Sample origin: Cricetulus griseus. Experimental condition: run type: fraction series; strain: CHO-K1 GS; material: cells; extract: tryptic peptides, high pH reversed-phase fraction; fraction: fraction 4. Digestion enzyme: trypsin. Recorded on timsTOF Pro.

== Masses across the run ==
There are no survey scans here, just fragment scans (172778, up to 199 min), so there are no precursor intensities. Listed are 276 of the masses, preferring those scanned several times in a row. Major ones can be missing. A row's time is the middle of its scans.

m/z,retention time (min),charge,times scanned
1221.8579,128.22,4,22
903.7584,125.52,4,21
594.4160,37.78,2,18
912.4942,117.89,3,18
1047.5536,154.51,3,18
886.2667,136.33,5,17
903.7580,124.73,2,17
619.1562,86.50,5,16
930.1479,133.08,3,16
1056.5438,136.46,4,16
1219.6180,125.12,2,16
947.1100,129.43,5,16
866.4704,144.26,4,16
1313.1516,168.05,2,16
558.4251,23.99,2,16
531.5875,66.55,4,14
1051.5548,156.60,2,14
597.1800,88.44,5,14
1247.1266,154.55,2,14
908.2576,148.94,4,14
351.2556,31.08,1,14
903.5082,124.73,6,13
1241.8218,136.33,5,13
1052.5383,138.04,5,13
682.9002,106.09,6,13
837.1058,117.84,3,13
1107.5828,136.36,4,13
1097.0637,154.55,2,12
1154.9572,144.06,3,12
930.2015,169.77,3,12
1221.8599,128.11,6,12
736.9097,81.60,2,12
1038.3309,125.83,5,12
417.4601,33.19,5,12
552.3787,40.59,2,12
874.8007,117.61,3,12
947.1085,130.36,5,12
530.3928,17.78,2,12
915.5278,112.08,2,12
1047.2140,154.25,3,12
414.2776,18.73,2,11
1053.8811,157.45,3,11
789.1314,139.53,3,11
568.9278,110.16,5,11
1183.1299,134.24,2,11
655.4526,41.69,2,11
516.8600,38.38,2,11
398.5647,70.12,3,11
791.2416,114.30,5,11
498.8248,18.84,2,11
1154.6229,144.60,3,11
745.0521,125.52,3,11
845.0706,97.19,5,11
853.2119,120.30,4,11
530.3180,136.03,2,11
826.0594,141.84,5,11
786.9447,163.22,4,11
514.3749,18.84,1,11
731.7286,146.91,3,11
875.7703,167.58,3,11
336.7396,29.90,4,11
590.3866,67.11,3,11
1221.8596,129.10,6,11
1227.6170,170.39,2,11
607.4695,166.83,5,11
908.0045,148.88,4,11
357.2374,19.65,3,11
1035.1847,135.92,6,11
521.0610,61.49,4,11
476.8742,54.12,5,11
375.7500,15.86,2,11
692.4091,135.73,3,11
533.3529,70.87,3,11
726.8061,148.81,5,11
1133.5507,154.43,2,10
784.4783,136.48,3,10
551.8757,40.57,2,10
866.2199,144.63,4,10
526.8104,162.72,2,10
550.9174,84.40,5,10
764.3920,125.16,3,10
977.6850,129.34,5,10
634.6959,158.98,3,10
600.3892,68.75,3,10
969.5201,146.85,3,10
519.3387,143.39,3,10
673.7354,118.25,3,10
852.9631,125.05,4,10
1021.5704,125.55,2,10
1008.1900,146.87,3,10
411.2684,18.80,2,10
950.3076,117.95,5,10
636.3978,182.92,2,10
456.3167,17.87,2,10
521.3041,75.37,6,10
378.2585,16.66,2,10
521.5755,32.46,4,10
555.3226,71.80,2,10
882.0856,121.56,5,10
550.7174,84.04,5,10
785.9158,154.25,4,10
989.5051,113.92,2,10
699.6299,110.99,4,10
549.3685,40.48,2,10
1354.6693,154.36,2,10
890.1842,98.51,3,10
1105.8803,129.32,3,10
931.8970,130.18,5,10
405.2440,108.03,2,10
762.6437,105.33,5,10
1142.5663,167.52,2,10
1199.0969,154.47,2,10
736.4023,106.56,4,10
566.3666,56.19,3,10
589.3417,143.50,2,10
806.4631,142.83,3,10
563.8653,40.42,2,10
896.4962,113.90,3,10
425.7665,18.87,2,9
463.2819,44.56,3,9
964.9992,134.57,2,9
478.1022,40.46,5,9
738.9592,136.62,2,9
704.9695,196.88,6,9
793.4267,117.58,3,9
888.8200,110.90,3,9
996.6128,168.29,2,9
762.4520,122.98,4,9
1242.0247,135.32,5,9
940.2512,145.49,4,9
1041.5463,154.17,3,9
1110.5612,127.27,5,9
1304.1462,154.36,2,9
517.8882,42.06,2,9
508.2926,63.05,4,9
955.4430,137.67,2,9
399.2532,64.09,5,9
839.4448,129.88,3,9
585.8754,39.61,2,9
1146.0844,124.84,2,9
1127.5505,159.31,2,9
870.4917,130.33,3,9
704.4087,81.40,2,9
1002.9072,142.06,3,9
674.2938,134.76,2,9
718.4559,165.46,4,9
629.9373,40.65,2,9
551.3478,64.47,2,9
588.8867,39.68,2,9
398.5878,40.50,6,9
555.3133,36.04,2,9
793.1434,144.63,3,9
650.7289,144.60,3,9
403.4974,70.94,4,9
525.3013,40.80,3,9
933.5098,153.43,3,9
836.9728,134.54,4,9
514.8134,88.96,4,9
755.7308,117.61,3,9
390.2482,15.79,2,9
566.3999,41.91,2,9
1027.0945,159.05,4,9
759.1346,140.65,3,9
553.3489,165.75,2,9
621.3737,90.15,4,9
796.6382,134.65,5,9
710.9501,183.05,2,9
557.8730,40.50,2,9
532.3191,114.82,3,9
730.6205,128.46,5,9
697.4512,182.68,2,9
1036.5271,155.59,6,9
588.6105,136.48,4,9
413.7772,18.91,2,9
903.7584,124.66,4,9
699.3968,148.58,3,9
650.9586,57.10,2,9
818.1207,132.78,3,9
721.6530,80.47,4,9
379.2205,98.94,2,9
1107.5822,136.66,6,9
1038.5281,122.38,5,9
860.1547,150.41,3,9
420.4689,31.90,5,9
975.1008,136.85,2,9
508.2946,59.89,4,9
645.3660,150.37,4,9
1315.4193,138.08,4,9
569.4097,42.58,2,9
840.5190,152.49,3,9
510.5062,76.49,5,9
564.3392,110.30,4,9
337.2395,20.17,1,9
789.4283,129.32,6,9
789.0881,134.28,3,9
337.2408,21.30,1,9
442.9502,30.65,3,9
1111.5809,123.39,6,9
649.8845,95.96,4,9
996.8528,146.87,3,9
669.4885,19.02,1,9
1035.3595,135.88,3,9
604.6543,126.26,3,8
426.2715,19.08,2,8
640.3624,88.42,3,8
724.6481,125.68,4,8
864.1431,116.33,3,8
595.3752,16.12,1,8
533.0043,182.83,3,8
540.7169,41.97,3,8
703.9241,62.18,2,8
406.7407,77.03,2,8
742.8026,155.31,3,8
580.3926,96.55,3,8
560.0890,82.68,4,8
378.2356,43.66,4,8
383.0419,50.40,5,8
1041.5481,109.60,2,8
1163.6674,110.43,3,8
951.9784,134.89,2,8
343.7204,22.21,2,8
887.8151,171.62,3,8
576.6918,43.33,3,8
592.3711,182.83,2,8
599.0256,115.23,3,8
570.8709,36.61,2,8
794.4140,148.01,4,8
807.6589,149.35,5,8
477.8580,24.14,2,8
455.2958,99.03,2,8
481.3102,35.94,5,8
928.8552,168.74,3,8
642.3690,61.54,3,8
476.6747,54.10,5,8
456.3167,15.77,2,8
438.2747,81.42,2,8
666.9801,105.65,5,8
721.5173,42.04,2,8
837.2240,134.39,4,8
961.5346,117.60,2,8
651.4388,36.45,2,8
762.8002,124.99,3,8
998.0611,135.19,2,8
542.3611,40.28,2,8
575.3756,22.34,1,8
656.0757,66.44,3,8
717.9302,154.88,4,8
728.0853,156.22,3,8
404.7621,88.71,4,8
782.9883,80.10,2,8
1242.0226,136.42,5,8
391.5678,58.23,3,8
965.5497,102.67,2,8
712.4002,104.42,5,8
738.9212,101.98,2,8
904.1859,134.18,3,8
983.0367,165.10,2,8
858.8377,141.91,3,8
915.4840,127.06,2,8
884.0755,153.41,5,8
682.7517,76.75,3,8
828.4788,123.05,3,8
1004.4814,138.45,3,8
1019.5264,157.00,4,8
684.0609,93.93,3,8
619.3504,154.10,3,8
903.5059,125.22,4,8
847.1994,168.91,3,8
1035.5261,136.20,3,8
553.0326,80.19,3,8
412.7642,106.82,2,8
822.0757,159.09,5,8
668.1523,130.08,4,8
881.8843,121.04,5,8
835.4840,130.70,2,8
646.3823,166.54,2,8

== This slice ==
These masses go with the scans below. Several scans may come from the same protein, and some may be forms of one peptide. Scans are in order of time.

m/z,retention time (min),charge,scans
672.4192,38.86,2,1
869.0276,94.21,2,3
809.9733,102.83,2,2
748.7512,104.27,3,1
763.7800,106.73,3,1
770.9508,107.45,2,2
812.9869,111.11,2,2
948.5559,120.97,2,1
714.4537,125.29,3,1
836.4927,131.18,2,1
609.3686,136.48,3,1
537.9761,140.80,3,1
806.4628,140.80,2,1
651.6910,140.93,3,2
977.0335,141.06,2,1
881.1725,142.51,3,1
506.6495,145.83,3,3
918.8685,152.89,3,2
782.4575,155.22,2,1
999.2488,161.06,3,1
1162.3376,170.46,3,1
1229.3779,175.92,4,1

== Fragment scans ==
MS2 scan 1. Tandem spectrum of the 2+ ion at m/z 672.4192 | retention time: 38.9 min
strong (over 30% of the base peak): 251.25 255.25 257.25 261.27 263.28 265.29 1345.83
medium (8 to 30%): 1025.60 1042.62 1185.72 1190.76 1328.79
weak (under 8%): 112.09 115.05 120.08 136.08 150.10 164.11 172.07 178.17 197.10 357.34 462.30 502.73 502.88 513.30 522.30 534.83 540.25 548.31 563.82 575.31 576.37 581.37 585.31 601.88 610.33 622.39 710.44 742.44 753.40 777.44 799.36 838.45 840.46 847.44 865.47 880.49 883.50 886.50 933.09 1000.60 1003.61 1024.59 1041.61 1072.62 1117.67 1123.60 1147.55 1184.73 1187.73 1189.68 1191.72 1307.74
Identified fragments: -
Rank 1: not identified

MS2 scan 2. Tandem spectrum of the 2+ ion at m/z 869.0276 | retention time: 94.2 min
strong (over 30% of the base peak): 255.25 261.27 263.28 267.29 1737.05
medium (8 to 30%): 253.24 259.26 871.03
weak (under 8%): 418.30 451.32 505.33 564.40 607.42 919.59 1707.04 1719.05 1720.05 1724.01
Identified fragments: 1737.05 -> prec, 451.32 -> y1, 418.30 -> b1, 564.40 -> y2, 919.59 -> y5, 505.33 -> b2
Rank 1: [TMTpro]-LSANQQNILK[TMTpro]
Confidence: very likely
Protein: Transmembrane protein 33 isoform X1 (Tmem33, A0A9J7F2X2)

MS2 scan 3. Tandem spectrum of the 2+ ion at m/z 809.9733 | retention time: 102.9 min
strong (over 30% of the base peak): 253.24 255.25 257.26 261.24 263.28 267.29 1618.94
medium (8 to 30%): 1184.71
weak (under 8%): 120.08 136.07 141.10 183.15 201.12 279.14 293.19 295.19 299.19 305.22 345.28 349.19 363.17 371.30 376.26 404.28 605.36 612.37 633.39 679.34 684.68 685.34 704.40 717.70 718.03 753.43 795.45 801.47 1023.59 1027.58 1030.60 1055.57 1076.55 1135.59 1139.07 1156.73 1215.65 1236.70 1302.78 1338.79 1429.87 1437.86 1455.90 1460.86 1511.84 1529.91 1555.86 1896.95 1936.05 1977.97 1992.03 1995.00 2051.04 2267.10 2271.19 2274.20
Identified fragments: 1618.94 -> prec, 1184.71 -> b5, 1437.86 -> b8, 1156.73 -> a5, 1338.79 -> b7, 801.47 -> prec-NH3++, 136.07 -> Imm-Y, 404.28 -> b1, 1215.65 -> y8, 605.36 -> b3
Rank 1: [TMTpro]-VSNFK[TMTpro]PGVY
Confidence: toss-up
Protein: Transcription elongation factor SPT4 (Supt4h1, G3HJ77), if the peptide is right

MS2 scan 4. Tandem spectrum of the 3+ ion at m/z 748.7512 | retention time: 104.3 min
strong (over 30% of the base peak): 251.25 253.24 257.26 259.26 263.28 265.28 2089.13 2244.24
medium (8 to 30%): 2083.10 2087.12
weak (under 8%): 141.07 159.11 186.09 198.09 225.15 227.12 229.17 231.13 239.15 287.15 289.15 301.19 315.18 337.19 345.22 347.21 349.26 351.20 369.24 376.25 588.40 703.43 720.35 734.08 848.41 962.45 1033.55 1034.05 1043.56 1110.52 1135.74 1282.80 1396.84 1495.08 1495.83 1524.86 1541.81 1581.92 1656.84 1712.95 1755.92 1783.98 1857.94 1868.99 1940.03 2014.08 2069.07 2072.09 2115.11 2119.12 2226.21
Identified fragments: 2244.24 -> prec, 1541.81 -> y11, 703.43 -> b4, 1868.99 -> y14, 1282.80 -> b6, 1755.92 -> y13, 1712.95 -> b10, 376.25 -> b1, 720.35 -> y7, 848.41 -> y8, 1656.84 -> y12, 1581.92 -> b9, 962.45 -> y9, 588.40 -> b3, 1135.74 -> b5, 1783.98 -> b11, 347.21 -> y3, 1396.84 -> b7
Rank 1: [TMTpro]-ALVDK[TMTpro]FNQGMANTAR
Confidence: very likely
Protein: Protein disulfide isomerase CRELD2 (CRELD2, Q60438)

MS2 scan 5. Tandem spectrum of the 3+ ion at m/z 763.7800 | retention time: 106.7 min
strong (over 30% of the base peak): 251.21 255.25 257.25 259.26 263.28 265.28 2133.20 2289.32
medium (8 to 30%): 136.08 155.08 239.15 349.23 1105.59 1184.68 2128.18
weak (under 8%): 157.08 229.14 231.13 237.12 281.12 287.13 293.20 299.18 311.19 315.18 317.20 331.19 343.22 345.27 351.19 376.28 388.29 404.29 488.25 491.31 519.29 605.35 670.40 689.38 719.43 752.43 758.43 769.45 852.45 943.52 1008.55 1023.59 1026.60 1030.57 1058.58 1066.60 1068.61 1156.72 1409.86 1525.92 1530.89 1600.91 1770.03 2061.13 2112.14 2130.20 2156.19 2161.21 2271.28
Identified fragments: 2289.32 -> prec, 1105.59 -> y11, 136.08 -> Imm-Y, 315.18 -> y3-H2O, 769.45 -> y12++, 852.45 -> y8, 404.29 -> b1, 943.52 -> y15++, 752.43 -> b4, 719.43 -> b8++, 1008.55 -> y10, 605.35 -> b3, 376.28 -> a1, 689.38 -> y7, 519.29 -> y5, 1600.91 -> b9, 491.31 -> b2
Rank 1: [TMTpro]-VSNFK[TMTpro]PGVYAVSVTGR
Confidence: very likely
Protein: Transcription elongation factor SPT4 (Supt4h1, G3HJ77)

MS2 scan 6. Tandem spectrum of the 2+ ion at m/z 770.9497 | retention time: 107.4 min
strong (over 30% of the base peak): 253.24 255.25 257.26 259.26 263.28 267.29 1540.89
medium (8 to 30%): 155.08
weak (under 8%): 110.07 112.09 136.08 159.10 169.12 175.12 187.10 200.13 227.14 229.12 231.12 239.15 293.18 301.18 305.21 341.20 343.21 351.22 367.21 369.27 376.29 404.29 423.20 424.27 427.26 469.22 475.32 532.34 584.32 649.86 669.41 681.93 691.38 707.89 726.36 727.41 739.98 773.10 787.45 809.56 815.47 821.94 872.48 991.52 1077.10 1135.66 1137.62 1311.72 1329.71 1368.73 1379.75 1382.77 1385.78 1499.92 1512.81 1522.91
Identified fragments: 1540.89 -> prec, 175.12 -> y1, 1137.62 -> y11, 475.32 -> b2, 815.47 -> b5, 404.29 -> b1, 872.48 -> b6, 532.34 -> b3, 376.29 -> a1, 305.21 -> intact tag, 669.41 -> y6
Rank 1: [TMTpro]-VAGPWGPGLVQR
Confidence: very likely
Protein: (Lyso)-N-acylphosphatidylethanolamine lipase (Abhd4, A0A8C2MV03)

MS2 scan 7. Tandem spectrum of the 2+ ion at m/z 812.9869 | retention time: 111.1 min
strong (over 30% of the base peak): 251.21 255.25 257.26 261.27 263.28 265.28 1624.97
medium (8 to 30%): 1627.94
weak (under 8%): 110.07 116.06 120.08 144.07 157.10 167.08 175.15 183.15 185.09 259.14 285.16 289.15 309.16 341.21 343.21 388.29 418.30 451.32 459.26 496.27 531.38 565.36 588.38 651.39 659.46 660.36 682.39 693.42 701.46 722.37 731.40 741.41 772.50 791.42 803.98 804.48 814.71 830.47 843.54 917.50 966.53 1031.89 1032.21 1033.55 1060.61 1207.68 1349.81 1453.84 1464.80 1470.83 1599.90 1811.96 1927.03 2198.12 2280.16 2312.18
Identified fragments: 1624.97 -> prec, 451.32 -> y1, 418.30 -> b1, 1060.61 -> b6, 693.42 -> y3, 565.36 -> y2, 966.53 -> y5, 1207.68 -> y7, 803.98 -> prec-H2O++, 531.38 -> b2
Rank 1: [TMTpro]-ILQC[Carbamidomethyl]LQNK[TMTpro]
Confidence: very likely
Protein: (Lyso)-N-acylphosphatidylethanolamine lipase (Abhd4, A0A8C2MV03)

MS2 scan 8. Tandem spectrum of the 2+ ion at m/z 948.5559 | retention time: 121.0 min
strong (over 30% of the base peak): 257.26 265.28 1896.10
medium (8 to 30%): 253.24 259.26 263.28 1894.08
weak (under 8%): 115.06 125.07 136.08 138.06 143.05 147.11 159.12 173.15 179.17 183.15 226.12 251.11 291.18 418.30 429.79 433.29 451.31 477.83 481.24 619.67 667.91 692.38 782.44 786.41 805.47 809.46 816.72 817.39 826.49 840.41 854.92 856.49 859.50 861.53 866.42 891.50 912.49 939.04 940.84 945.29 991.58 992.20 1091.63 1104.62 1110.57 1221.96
Identified fragments: 1896.10 -> prec, 805.47 -> y4, 1091.63 -> b7, 418.30 -> b1, 991.58 -> y6
Rank 1: [TMTpro]-IWTVTVSPEQK[TMTpro]
Confidence: very likely
Protein: (Lyso)-N-acylphosphatidylethanolamine lipase (Abhd4, A0A8C2MV03)

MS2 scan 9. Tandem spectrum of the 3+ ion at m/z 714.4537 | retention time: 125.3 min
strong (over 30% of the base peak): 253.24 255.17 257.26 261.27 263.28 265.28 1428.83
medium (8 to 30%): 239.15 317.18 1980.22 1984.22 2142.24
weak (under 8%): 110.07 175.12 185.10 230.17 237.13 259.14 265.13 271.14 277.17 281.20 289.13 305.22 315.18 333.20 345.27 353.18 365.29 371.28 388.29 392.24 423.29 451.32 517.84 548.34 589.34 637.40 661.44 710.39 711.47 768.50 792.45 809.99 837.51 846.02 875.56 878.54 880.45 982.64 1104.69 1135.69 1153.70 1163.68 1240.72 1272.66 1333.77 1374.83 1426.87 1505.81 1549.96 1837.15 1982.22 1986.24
Identified fragments: 451.32 -> y1, 392.24 -> b1, 305.22 -> intact tag, 517.84 -> b4++, 768.50 -> y4, 837.51 -> b10-NH3++, 875.56 -> y10++, 846.02 -> b10++, 711.47 -> y3
Rank 1: [TMTpro]-SPLK[TMTpro]EPLGFIK[TMTpro]
Confidence: toss-up
Protein: Synaptophysin like 1 (A0A8C2MJ11), if the peptide is right

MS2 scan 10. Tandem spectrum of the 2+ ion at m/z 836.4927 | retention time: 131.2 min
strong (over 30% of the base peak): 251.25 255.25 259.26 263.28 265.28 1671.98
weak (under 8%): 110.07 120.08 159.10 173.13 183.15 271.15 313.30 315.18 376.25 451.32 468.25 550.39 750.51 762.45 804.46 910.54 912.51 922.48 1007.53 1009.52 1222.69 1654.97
Identified fragments: 1671.98 -> prec, 451.32 -> y1, 550.39 -> y2, 910.54 -> y5, 762.45 -> b4, 1009.52 -> b6, 922.48 -> b5, 376.25 -> b1, 750.51 -> y4
Rank 1: [TMTpro]-AC[Carbamidomethyl]LLC[Carbamidomethyl]SLVK[TMTpro]
Confidence: very likely
Protein: Transcription elongation factor SPT4 (Supt4h1, G3HJ77)

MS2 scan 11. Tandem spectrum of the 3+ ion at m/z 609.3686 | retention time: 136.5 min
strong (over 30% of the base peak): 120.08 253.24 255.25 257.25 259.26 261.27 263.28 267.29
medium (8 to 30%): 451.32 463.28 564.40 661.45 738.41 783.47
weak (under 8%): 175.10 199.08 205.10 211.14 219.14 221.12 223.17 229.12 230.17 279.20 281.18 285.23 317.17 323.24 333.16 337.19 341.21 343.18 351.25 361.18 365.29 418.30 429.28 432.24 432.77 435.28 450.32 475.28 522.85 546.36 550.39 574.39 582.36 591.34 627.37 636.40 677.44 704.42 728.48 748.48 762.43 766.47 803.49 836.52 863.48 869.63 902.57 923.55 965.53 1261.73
Identified fragments: 120.08 -> Imm-F, 738.41 -> b4, 564.40 -> y2, 661.45 -> y3, 463.28 -> b2, 451.32 -> y1, 582.36 -> a3, 965.53 -> b6, 748.48 -> y4, 435.28 -> a2
Rank 1: [TMTpro]-SAFQINLSPLK[TMTpro]
Confidence: very likely
Protein: Synaptophysin like 1 (A0A8C2MJ11)

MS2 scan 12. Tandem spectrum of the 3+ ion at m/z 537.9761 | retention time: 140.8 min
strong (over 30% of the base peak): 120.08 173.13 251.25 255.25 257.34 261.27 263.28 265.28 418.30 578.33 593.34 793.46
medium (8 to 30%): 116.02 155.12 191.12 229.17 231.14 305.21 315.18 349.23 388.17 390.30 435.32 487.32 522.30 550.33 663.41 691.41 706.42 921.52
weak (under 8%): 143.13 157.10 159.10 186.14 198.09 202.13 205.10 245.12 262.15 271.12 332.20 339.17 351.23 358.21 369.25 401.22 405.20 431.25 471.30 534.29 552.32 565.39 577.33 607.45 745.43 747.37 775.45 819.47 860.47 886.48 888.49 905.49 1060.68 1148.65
Identified fragments: 120.08 -> Imm-F, 418.30 -> b1, 578.33 -> b2, 593.34 -> y5, 793.46 -> y7, 550.33 -> a2, 305.21 -> intact tag, 663.41 -> a3, 522.30 -> y4, 706.42 -> y6, 390.30 -> a1, 691.41 -> b3, 921.52 -> y8, 245.12 -> y2-NH3, 888.49 -> b5-H2O, 819.47 -> b4, 332.20 -> int. IAF, 358.21 -> y3-NH3, 262.15 -> y2, 775.45 -> y7-H2O
Rank 1: [TMTpro]-LC[Carbamidomethyl]LQSIAFISR
Confidence: near certain
Protein: Transmembrane protein 33 isoform X1 (Tmem33, A0A9J7F2X2)

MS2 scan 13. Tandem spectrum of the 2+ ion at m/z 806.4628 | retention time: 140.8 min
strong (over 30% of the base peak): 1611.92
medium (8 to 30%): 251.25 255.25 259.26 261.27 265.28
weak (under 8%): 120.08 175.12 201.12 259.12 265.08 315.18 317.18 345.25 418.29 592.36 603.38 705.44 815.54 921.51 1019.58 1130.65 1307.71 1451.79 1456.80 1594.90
Identified fragments: 1611.92 -> prec, 120.08 -> Imm-F, 175.12 -> y1, 418.29 -> b1, 1019.58 -> b6, 921.51 -> y8
Rank 1: [TMTpro]-LC[Carbamidomethyl]LQSIAFISR
Confidence: very likely
Protein: Transmembrane protein 33 isoform X1 (Tmem33, A0A9J7F2X2)

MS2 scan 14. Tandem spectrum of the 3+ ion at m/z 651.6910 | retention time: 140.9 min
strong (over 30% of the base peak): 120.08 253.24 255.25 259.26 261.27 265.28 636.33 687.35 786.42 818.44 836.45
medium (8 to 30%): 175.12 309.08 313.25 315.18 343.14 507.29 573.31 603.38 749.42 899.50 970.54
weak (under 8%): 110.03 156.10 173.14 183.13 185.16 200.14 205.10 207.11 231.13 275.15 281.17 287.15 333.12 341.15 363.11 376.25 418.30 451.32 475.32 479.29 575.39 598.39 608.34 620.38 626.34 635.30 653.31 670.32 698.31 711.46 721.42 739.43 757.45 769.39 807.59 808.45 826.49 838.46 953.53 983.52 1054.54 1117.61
Identified fragments: 120.08 -> Imm-F, 636.33 -> b3, 687.35 -> y6, 836.45 -> b5, 818.44 -> b5-H2O, 786.42 -> y7, 749.42 -> b4, 899.50 -> y8, 507.29 -> b2, 970.54 -> y9, 573.31 -> y5, 175.12 -> y1, 721.42 -> a4, 376.25 -> b1, 670.32 -> y6-NH3, 608.34 -> a3, 808.45 -> a5, 983.52 -> b6, 479.29 -> a2, 769.39 -> y7-NH3, 1117.61 -> y10
Rank 1: [TMTpro]-AMELSFALVNGNNIR
Confidence: near certain
Protein: AP-1 complex subunit gamma (Ap1g1, A0A8C2MXJ3)

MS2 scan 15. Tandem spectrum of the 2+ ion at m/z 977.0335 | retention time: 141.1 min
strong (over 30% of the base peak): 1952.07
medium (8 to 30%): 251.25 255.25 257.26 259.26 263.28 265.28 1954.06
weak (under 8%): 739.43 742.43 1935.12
Identified fragments: -
Rank 1: [TMTpro]-AMELSFALVNGNNIR
Confidence: toss-up
Protein: AP-1 complex subunit gamma (Ap1g1, A0A8C2MXJ3), if the peptide is right

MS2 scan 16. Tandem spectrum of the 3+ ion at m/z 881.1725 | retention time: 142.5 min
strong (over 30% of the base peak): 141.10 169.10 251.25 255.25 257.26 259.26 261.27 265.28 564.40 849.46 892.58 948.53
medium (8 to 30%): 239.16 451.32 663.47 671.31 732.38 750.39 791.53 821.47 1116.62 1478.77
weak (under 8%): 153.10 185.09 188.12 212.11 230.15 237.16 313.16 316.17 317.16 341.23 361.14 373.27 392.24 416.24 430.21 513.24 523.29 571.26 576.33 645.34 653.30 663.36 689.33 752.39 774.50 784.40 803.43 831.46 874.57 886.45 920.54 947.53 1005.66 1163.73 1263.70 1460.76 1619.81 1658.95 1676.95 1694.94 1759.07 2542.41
Identified fragments: 948.53 -> b7, 849.46 -> b6, 564.40 -> y2, 892.58 -> y5, 451.32 -> y1, 663.47 -> y3, 750.39 -> b5, 791.53 -> y4, 732.38 -> b5-H2O, 1116.62 -> b9, 1478.77 -> b12, 821.47 -> a6, 392.24 -> b1, 663.36 -> b4, 774.50 -> y4-NH3, 920.54 -> a7, 874.57 -> y5-H2O, 430.21 -> int. PAFN, 1005.66 -> y6, 1676.95 -> y13-NH3, 1163.73 -> y8, 831.46 -> b6-H2O, 576.33 -> b3, 1263.70 -> b10, 1460.76 -> b12-H2O, 316.17 -> int. PAF, 1619.81 -> b14-NH3
Rank 1: [TMTpro]-SPSSSVVPAFNTGTITQVIK[TMTpro]
Confidence: near certain
Protein: AP-1 complex subunit gamma (Ap1g1, A0A8C2MXJ3)

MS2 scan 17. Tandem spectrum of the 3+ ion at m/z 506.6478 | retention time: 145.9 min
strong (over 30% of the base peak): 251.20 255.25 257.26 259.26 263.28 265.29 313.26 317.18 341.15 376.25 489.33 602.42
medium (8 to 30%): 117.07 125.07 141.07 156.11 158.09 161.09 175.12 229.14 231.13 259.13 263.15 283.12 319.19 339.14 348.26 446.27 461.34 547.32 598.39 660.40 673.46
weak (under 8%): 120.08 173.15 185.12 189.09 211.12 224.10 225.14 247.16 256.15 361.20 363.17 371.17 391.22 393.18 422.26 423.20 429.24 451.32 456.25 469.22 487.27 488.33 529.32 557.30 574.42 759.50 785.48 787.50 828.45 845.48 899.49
Identified fragments: 489.33 -> b2, 376.25 -> b1, 602.42 -> b3, 158.09 -> y1-NH3, 547.32 -> y5, 660.40 -> y6, 175.12 -> y1, 348.26 -> a1, 673.46 -> b4, 446.27 -> y4, 461.34 -> a2, 787.50 -> b5, 845.48 -> y8, 899.49 -> y9-NH3, 574.42 -> a3, 828.45 -> y8-NH3, 429.24 -> y4-NH3
Rank 1: [TMTpro]-ALLANALTSALR
Confidence: near certain
Protein: Transmembrane protein 33 isoform X1 (Tmem33, A0A9J7F2X2)

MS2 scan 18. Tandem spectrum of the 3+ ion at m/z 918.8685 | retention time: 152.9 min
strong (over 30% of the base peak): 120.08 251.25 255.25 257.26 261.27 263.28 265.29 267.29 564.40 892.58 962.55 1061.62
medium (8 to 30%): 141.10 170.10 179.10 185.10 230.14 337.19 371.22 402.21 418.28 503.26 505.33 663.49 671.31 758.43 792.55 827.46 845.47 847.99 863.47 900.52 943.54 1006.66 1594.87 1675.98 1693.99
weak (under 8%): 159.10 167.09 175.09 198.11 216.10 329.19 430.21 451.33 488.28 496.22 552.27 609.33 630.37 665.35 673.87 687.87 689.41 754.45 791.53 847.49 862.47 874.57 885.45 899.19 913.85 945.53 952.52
Compared with scan 16, the neutral mass is about 113.09 Da heavier. Recurring here: scan 16's y1, y2, y4 and y5. Shifted by that mass: scan 16's b1 to 505.33 (b2 here), b3 to 689.41 (b4 here), b5 to 863.47 (b6 here), b6 to 962.55 (b7 here), b7 to 1061.62 (b8 here).
Identified fragments: 1061.62 -> b8, 962.55 -> b7, 892.58 -> y5, 564.40 -> y2, 120.08 -> Imm-F, 863.47 -> b6, 845.47 -> b6-H2O, 1675.98 -> y13-H2O, 758.43 -> b5-H2O, 505.33 -> b2, 1693.99 -> y13, 451.33 -> y1, 689.41 -> b4, 791.53 -> y4, 430.21 -> int. PAFN, 874.57 -> y5-H2O, 754.45 -> y11-H2O++, 847.49 -> y13++
Rank 1: [TMTpro]-LSPSSSVVPAFNTGTITQVIK[TMTpro]
Confidence: very likely
Protein: AP-1 complex subunit gamma (Ap1g1, A0A8C2MXJ3)

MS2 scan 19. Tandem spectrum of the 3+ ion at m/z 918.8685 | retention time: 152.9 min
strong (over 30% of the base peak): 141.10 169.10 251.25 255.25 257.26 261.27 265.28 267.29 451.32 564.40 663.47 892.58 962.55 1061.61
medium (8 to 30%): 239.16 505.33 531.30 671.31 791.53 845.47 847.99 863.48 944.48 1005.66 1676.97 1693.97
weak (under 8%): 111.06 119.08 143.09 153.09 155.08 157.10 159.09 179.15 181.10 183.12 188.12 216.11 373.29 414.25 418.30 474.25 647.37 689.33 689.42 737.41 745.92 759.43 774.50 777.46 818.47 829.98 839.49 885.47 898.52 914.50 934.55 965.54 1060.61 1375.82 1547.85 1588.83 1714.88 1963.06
Same precursor as scan 18 and at about the same time. Shared peaks include that scan's b6, b7, b8, y1, y2, y4, y5 and y13.
Identified fragments: 1061.61 -> b8, 564.40 -> y2, 962.55 -> b7, 892.58 -> y5, 451.32 -> y1, 663.47 -> y3, 1693.97 -> y13, 863.48 -> b6, 845.47 -> b6-H2O, 791.53 -> y4, 505.33 -> b2, 1676.97 -> y13-NH3, 1005.66 -> y6, 689.42 -> b4, 934.55 -> a7, 774.50 -> y4-NH3, 418.30 -> b1
Rank 1: [TMTpro]-LSPSSSVVPAFNTGTITQVIK[TMTpro]
Confidence: near certain
Protein: AP-1 complex subunit gamma (Ap1g1, A0A8C2MXJ3)

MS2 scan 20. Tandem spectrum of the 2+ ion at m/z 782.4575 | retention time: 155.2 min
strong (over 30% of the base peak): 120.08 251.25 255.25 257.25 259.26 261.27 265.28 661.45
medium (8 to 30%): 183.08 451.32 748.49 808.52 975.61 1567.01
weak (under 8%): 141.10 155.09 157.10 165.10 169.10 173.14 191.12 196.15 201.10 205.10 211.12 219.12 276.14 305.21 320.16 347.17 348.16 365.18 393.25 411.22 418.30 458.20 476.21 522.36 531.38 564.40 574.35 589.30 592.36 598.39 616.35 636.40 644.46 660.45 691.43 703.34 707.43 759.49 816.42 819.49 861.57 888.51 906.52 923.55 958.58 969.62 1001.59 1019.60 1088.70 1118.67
Compared with scan 11, this peptide measures about 262.18 Da lighter. The peaks in common include scan 11's y1, y2, y3 and y4. Moved by the same mass: scan 11's b4 to 476.21, b6 to 703.34.
Identified fragments: 120.08 -> Imm-F, 661.45 -> y3, 748.49 -> y4, 975.61 -> y6, 451.32 -> y1, 476.21 -> b4, 348.16 -> b3, 861.57 -> y5, 816.42 -> b7, 589.30 -> b5, 276.14 -> int. FQ, 1088.70 -> y7, 320.16 -> a3, 305.21 -> intact tag, 958.58 -> y6-NH3, 564.40 -> y2, 347.17 -> int. AFQ, 458.20 -> b4-H2O, 703.34 -> b6
Rank 1: [Acetyl]-SAFQINLSPLK[TMTpro]
Confidence: near certain
Protein: Synaptophysin like 1 (A0A8C2MJ11)

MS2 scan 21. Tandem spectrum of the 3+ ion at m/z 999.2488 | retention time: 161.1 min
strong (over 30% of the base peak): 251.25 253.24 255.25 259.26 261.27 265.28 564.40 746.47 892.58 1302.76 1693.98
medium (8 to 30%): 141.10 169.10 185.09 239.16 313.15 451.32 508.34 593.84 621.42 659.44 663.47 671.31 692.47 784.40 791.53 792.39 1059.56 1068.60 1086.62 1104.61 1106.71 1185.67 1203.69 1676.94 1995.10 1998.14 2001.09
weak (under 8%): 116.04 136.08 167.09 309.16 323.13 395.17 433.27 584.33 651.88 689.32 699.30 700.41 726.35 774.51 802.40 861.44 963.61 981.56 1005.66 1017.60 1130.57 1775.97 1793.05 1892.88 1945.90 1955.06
Compared with scan 18, the neutral mass is about 241.14 Da heavier. Recurring here: that scan's y1, y2, y4, y5 and y13. Shifted by that mass: that scan's b2 to 746.47 (b4 here), b6 to 1104.61 (b8 here), b7 to 1203.69 (b9 here), b8 to 1302.76 (b10 here).
Identified fragments: 1693.98 -> y13, 746.47 -> b4, 892.58 -> y5, 564.40 -> y2, 1302.76 -> b10, 663.47 -> y3, 659.44 -> b3, 451.32 -> y1, 1185.67 -> b9-H2O, 791.53 -> y4, 1676.94 -> y13-NH3, 1086.62 -> b8-H2O, 1068.60 -> y18-NH3++, 1203.69 -> b9, 1106.71 -> y7, 1104.61 -> b8, 774.51 -> y4-NH3, 1005.66 -> y6, 433.27 -> b1, 981.56 -> y16-NH3++, 1017.60 -> b7, 1793.05 -> y14
Rank 1: [TMTpro]-QLLSPSSSVVPAFNTGTITQVIK[TMTpro]
Confidence: near certain
Protein: AP-1 complex subunit gamma (Ap1g1, A0A8C2MXJ3)

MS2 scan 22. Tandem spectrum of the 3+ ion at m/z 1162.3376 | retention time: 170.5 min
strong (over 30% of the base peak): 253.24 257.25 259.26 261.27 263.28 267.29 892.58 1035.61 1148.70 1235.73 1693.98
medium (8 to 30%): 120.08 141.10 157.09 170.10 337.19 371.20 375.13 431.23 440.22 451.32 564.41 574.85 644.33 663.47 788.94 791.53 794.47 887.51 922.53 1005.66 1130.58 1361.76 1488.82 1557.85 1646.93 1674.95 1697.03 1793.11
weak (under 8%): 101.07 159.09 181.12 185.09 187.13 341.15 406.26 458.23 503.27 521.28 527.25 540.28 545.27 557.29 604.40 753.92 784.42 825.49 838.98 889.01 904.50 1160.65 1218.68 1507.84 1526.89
Against scan 21, this peptide measures about 489.27 Da heavier. Shared peaks include scan 21's y1, y2, y3, y4, y5, y6 and y13. Shifted by that mass: that scan's b1 to 922.53 (b5 here), b3 to 1148.70 (b7 here), b4 to 1235.73 (b8 here).
Identified fragments: 1693.98 -> y13, 1235.73 -> b8, 1035.61 -> b6, 892.58 -> y5, 1148.70 -> b7, 922.53 -> b5, 564.41 -> y2, 1674.95 -> b13-H2O, 1005.66 -> y6, 120.08 -> Imm-F, 794.47 -> b4, 663.47 -> y3, 451.32 -> y1, 791.53 -> y4, 1488.82 -> b11-H2O, 101.07 -> Imm-Q, 406.26 -> b1, 458.23 -> int. PSSSV, 557.29 -> int. PSSSVV, 838.98 -> y13-NH3++, 185.09 -> int. SP, 1160.65 -> y20-NH3++
Rank 1: [TMTpro]-TFQLQLLSPSSSVVPAFNTGTITQVIK[TMTpro]
Confidence: near certain
Protein: AP-1 complex subunit gamma (Ap1g1, A0A8C2MXJ3)

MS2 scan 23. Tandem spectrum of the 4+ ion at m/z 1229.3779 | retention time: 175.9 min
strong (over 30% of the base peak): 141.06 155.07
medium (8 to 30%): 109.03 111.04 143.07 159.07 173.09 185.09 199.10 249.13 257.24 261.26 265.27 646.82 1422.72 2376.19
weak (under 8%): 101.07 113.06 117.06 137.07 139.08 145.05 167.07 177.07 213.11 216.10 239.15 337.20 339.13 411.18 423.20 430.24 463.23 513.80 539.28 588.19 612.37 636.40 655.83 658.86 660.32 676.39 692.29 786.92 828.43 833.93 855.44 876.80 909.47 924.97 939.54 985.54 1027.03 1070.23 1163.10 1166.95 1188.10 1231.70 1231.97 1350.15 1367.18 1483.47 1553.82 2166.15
Identified fragments: 1422.72 -> b10-H2O, 2166.15 -> b17-NH3, 1188.10 -> y19++, 1553.82 -> b11, 924.97 -> y14-NH3++, 676.39 -> y3-H2O, 985.54 -> y5
Rank 1: [TMTpro]-WSPTYDVSSILTSIQSLLDEPNPNSPANSQAAQLYQENK[TMTpro]
Confidence: toss-up
Protein: E2 ubiquitin-conjugating enzyme (Ube2a, A0A8C2QEH8), if the peptide is right

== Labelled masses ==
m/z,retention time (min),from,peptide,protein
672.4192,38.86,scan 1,unlabelled,-
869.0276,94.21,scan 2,[TMTpro]-LSANQQNILK[TMTpro],Tmem33
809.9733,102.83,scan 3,[TMTpro]-VSNFK[TMTpro]PGVY (uncertain),"Supt4h1, if the peptide is right"
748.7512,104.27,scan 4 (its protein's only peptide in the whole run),[TMTpro]-ALVDK[TMTpro]FNQGMANTAR,CRELD2 (rests on one peptide)
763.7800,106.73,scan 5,[TMTpro]-VSNFK[TMTpro]PGVYAVSVTGR,Supt4h1
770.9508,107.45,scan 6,[TMTpro]-VAGPWGPGLVQR,Abhd4
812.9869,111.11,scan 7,[TMTpro]-ILQC[Carbamidomethyl]LQNK[TMTpro],Abhd4
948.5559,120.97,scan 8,[TMTpro]-IWTVTVSPEQK[TMTpro],Abhd4
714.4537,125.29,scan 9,[TMTpro]-SPLK[TMTpro]EPLGFIK[TMTpro] (only a guess),"Synaptophysin like 1 (A0A8C2MJ11), if the peptide is right"
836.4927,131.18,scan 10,[TMTpro]-AC[Carbamidomethyl]LLC[Carbamidomethyl]SLVK[TMTpro],Supt4h1
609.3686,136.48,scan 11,[TMTpro]-SAFQINLSPLK[TMTpro],Synaptophysin like 1 (A0A8C2MJ11)
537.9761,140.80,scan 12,[TMTpro]-LC[Carbamidomethyl]LQSIAFISR,Tmem33
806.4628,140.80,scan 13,[TMTpro]-LC[Carbamidomethyl]LQSIAFISR,Tmem33
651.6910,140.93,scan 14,[TMTpro]-AMELSFALVNGNNIR,Ap1g1
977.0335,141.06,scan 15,[TMTpro]-AMELSFALVNGNNIR (uncertain),"Ap1g1, if the peptide is right"
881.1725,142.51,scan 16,[TMTpro]-SPSSSVVPAFNTGTITQVIK[TMTpro],Ap1g1
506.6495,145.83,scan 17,[TMTpro]-ALLANALTSALR,Tmem33
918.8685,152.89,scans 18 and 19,[TMTpro]-LSPSSSVVPAFNTGTITQVIK[TMTpro],Ap1g1
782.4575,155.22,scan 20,[Acetyl]-SAFQINLSPLK[TMTpro],Synaptophysin like 1 (A0A8C2MJ11)
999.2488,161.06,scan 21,[TMTpro]-QLLSPSSSVVPAFNTGTITQVIK[TMTpro],Ap1g1
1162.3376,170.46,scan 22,[TMTpro]-TFQLQLLSPSSSVVPAFNTGTITQVIK[TMTpro],Ap1g1
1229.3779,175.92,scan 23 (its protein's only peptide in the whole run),[TMTpro]-WSPTYDVSSILTSIQSLLDEPNPNSPANSQAAQLYQENK[TMTpro] (uncertain),"Ube2a, if the peptide is right (rests on one peptide)"

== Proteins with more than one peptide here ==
- Scans 2, 12, 13 and 17: 3 peptides of Transmembrane protein 33 isoform X1 (Tmem33, A0A9J7F2X2). These scans cover residues 58-69, 149-158 and 231-241 of its 247 residues.
- Scans 5 and 10: 2 peptides of Transcription elongation factor SPT4 (Supt4h1, G3HJ77). These scans cover residues 15-23 and 77-92 of its 117 residues. Scan 3 may belong here too.
- Scans 6, 7 and 8: 3 peptides of (Lyso)-N-acylphosphatidylethanolamine lipase (Abhd4, A0A8C2MV03). These scans cover residues 48-55, 69-79 and 222-233 of its 355 residues.
- Scans 14, 16, 18, 19, 21 and 22: 5 peptides of AP-1 complex subunit gamma (Ap1g1, A0A8C2MXJ3). These scans cover residues 368-382 and 760-786 of its 825 residues. Scan 15 may belong here too.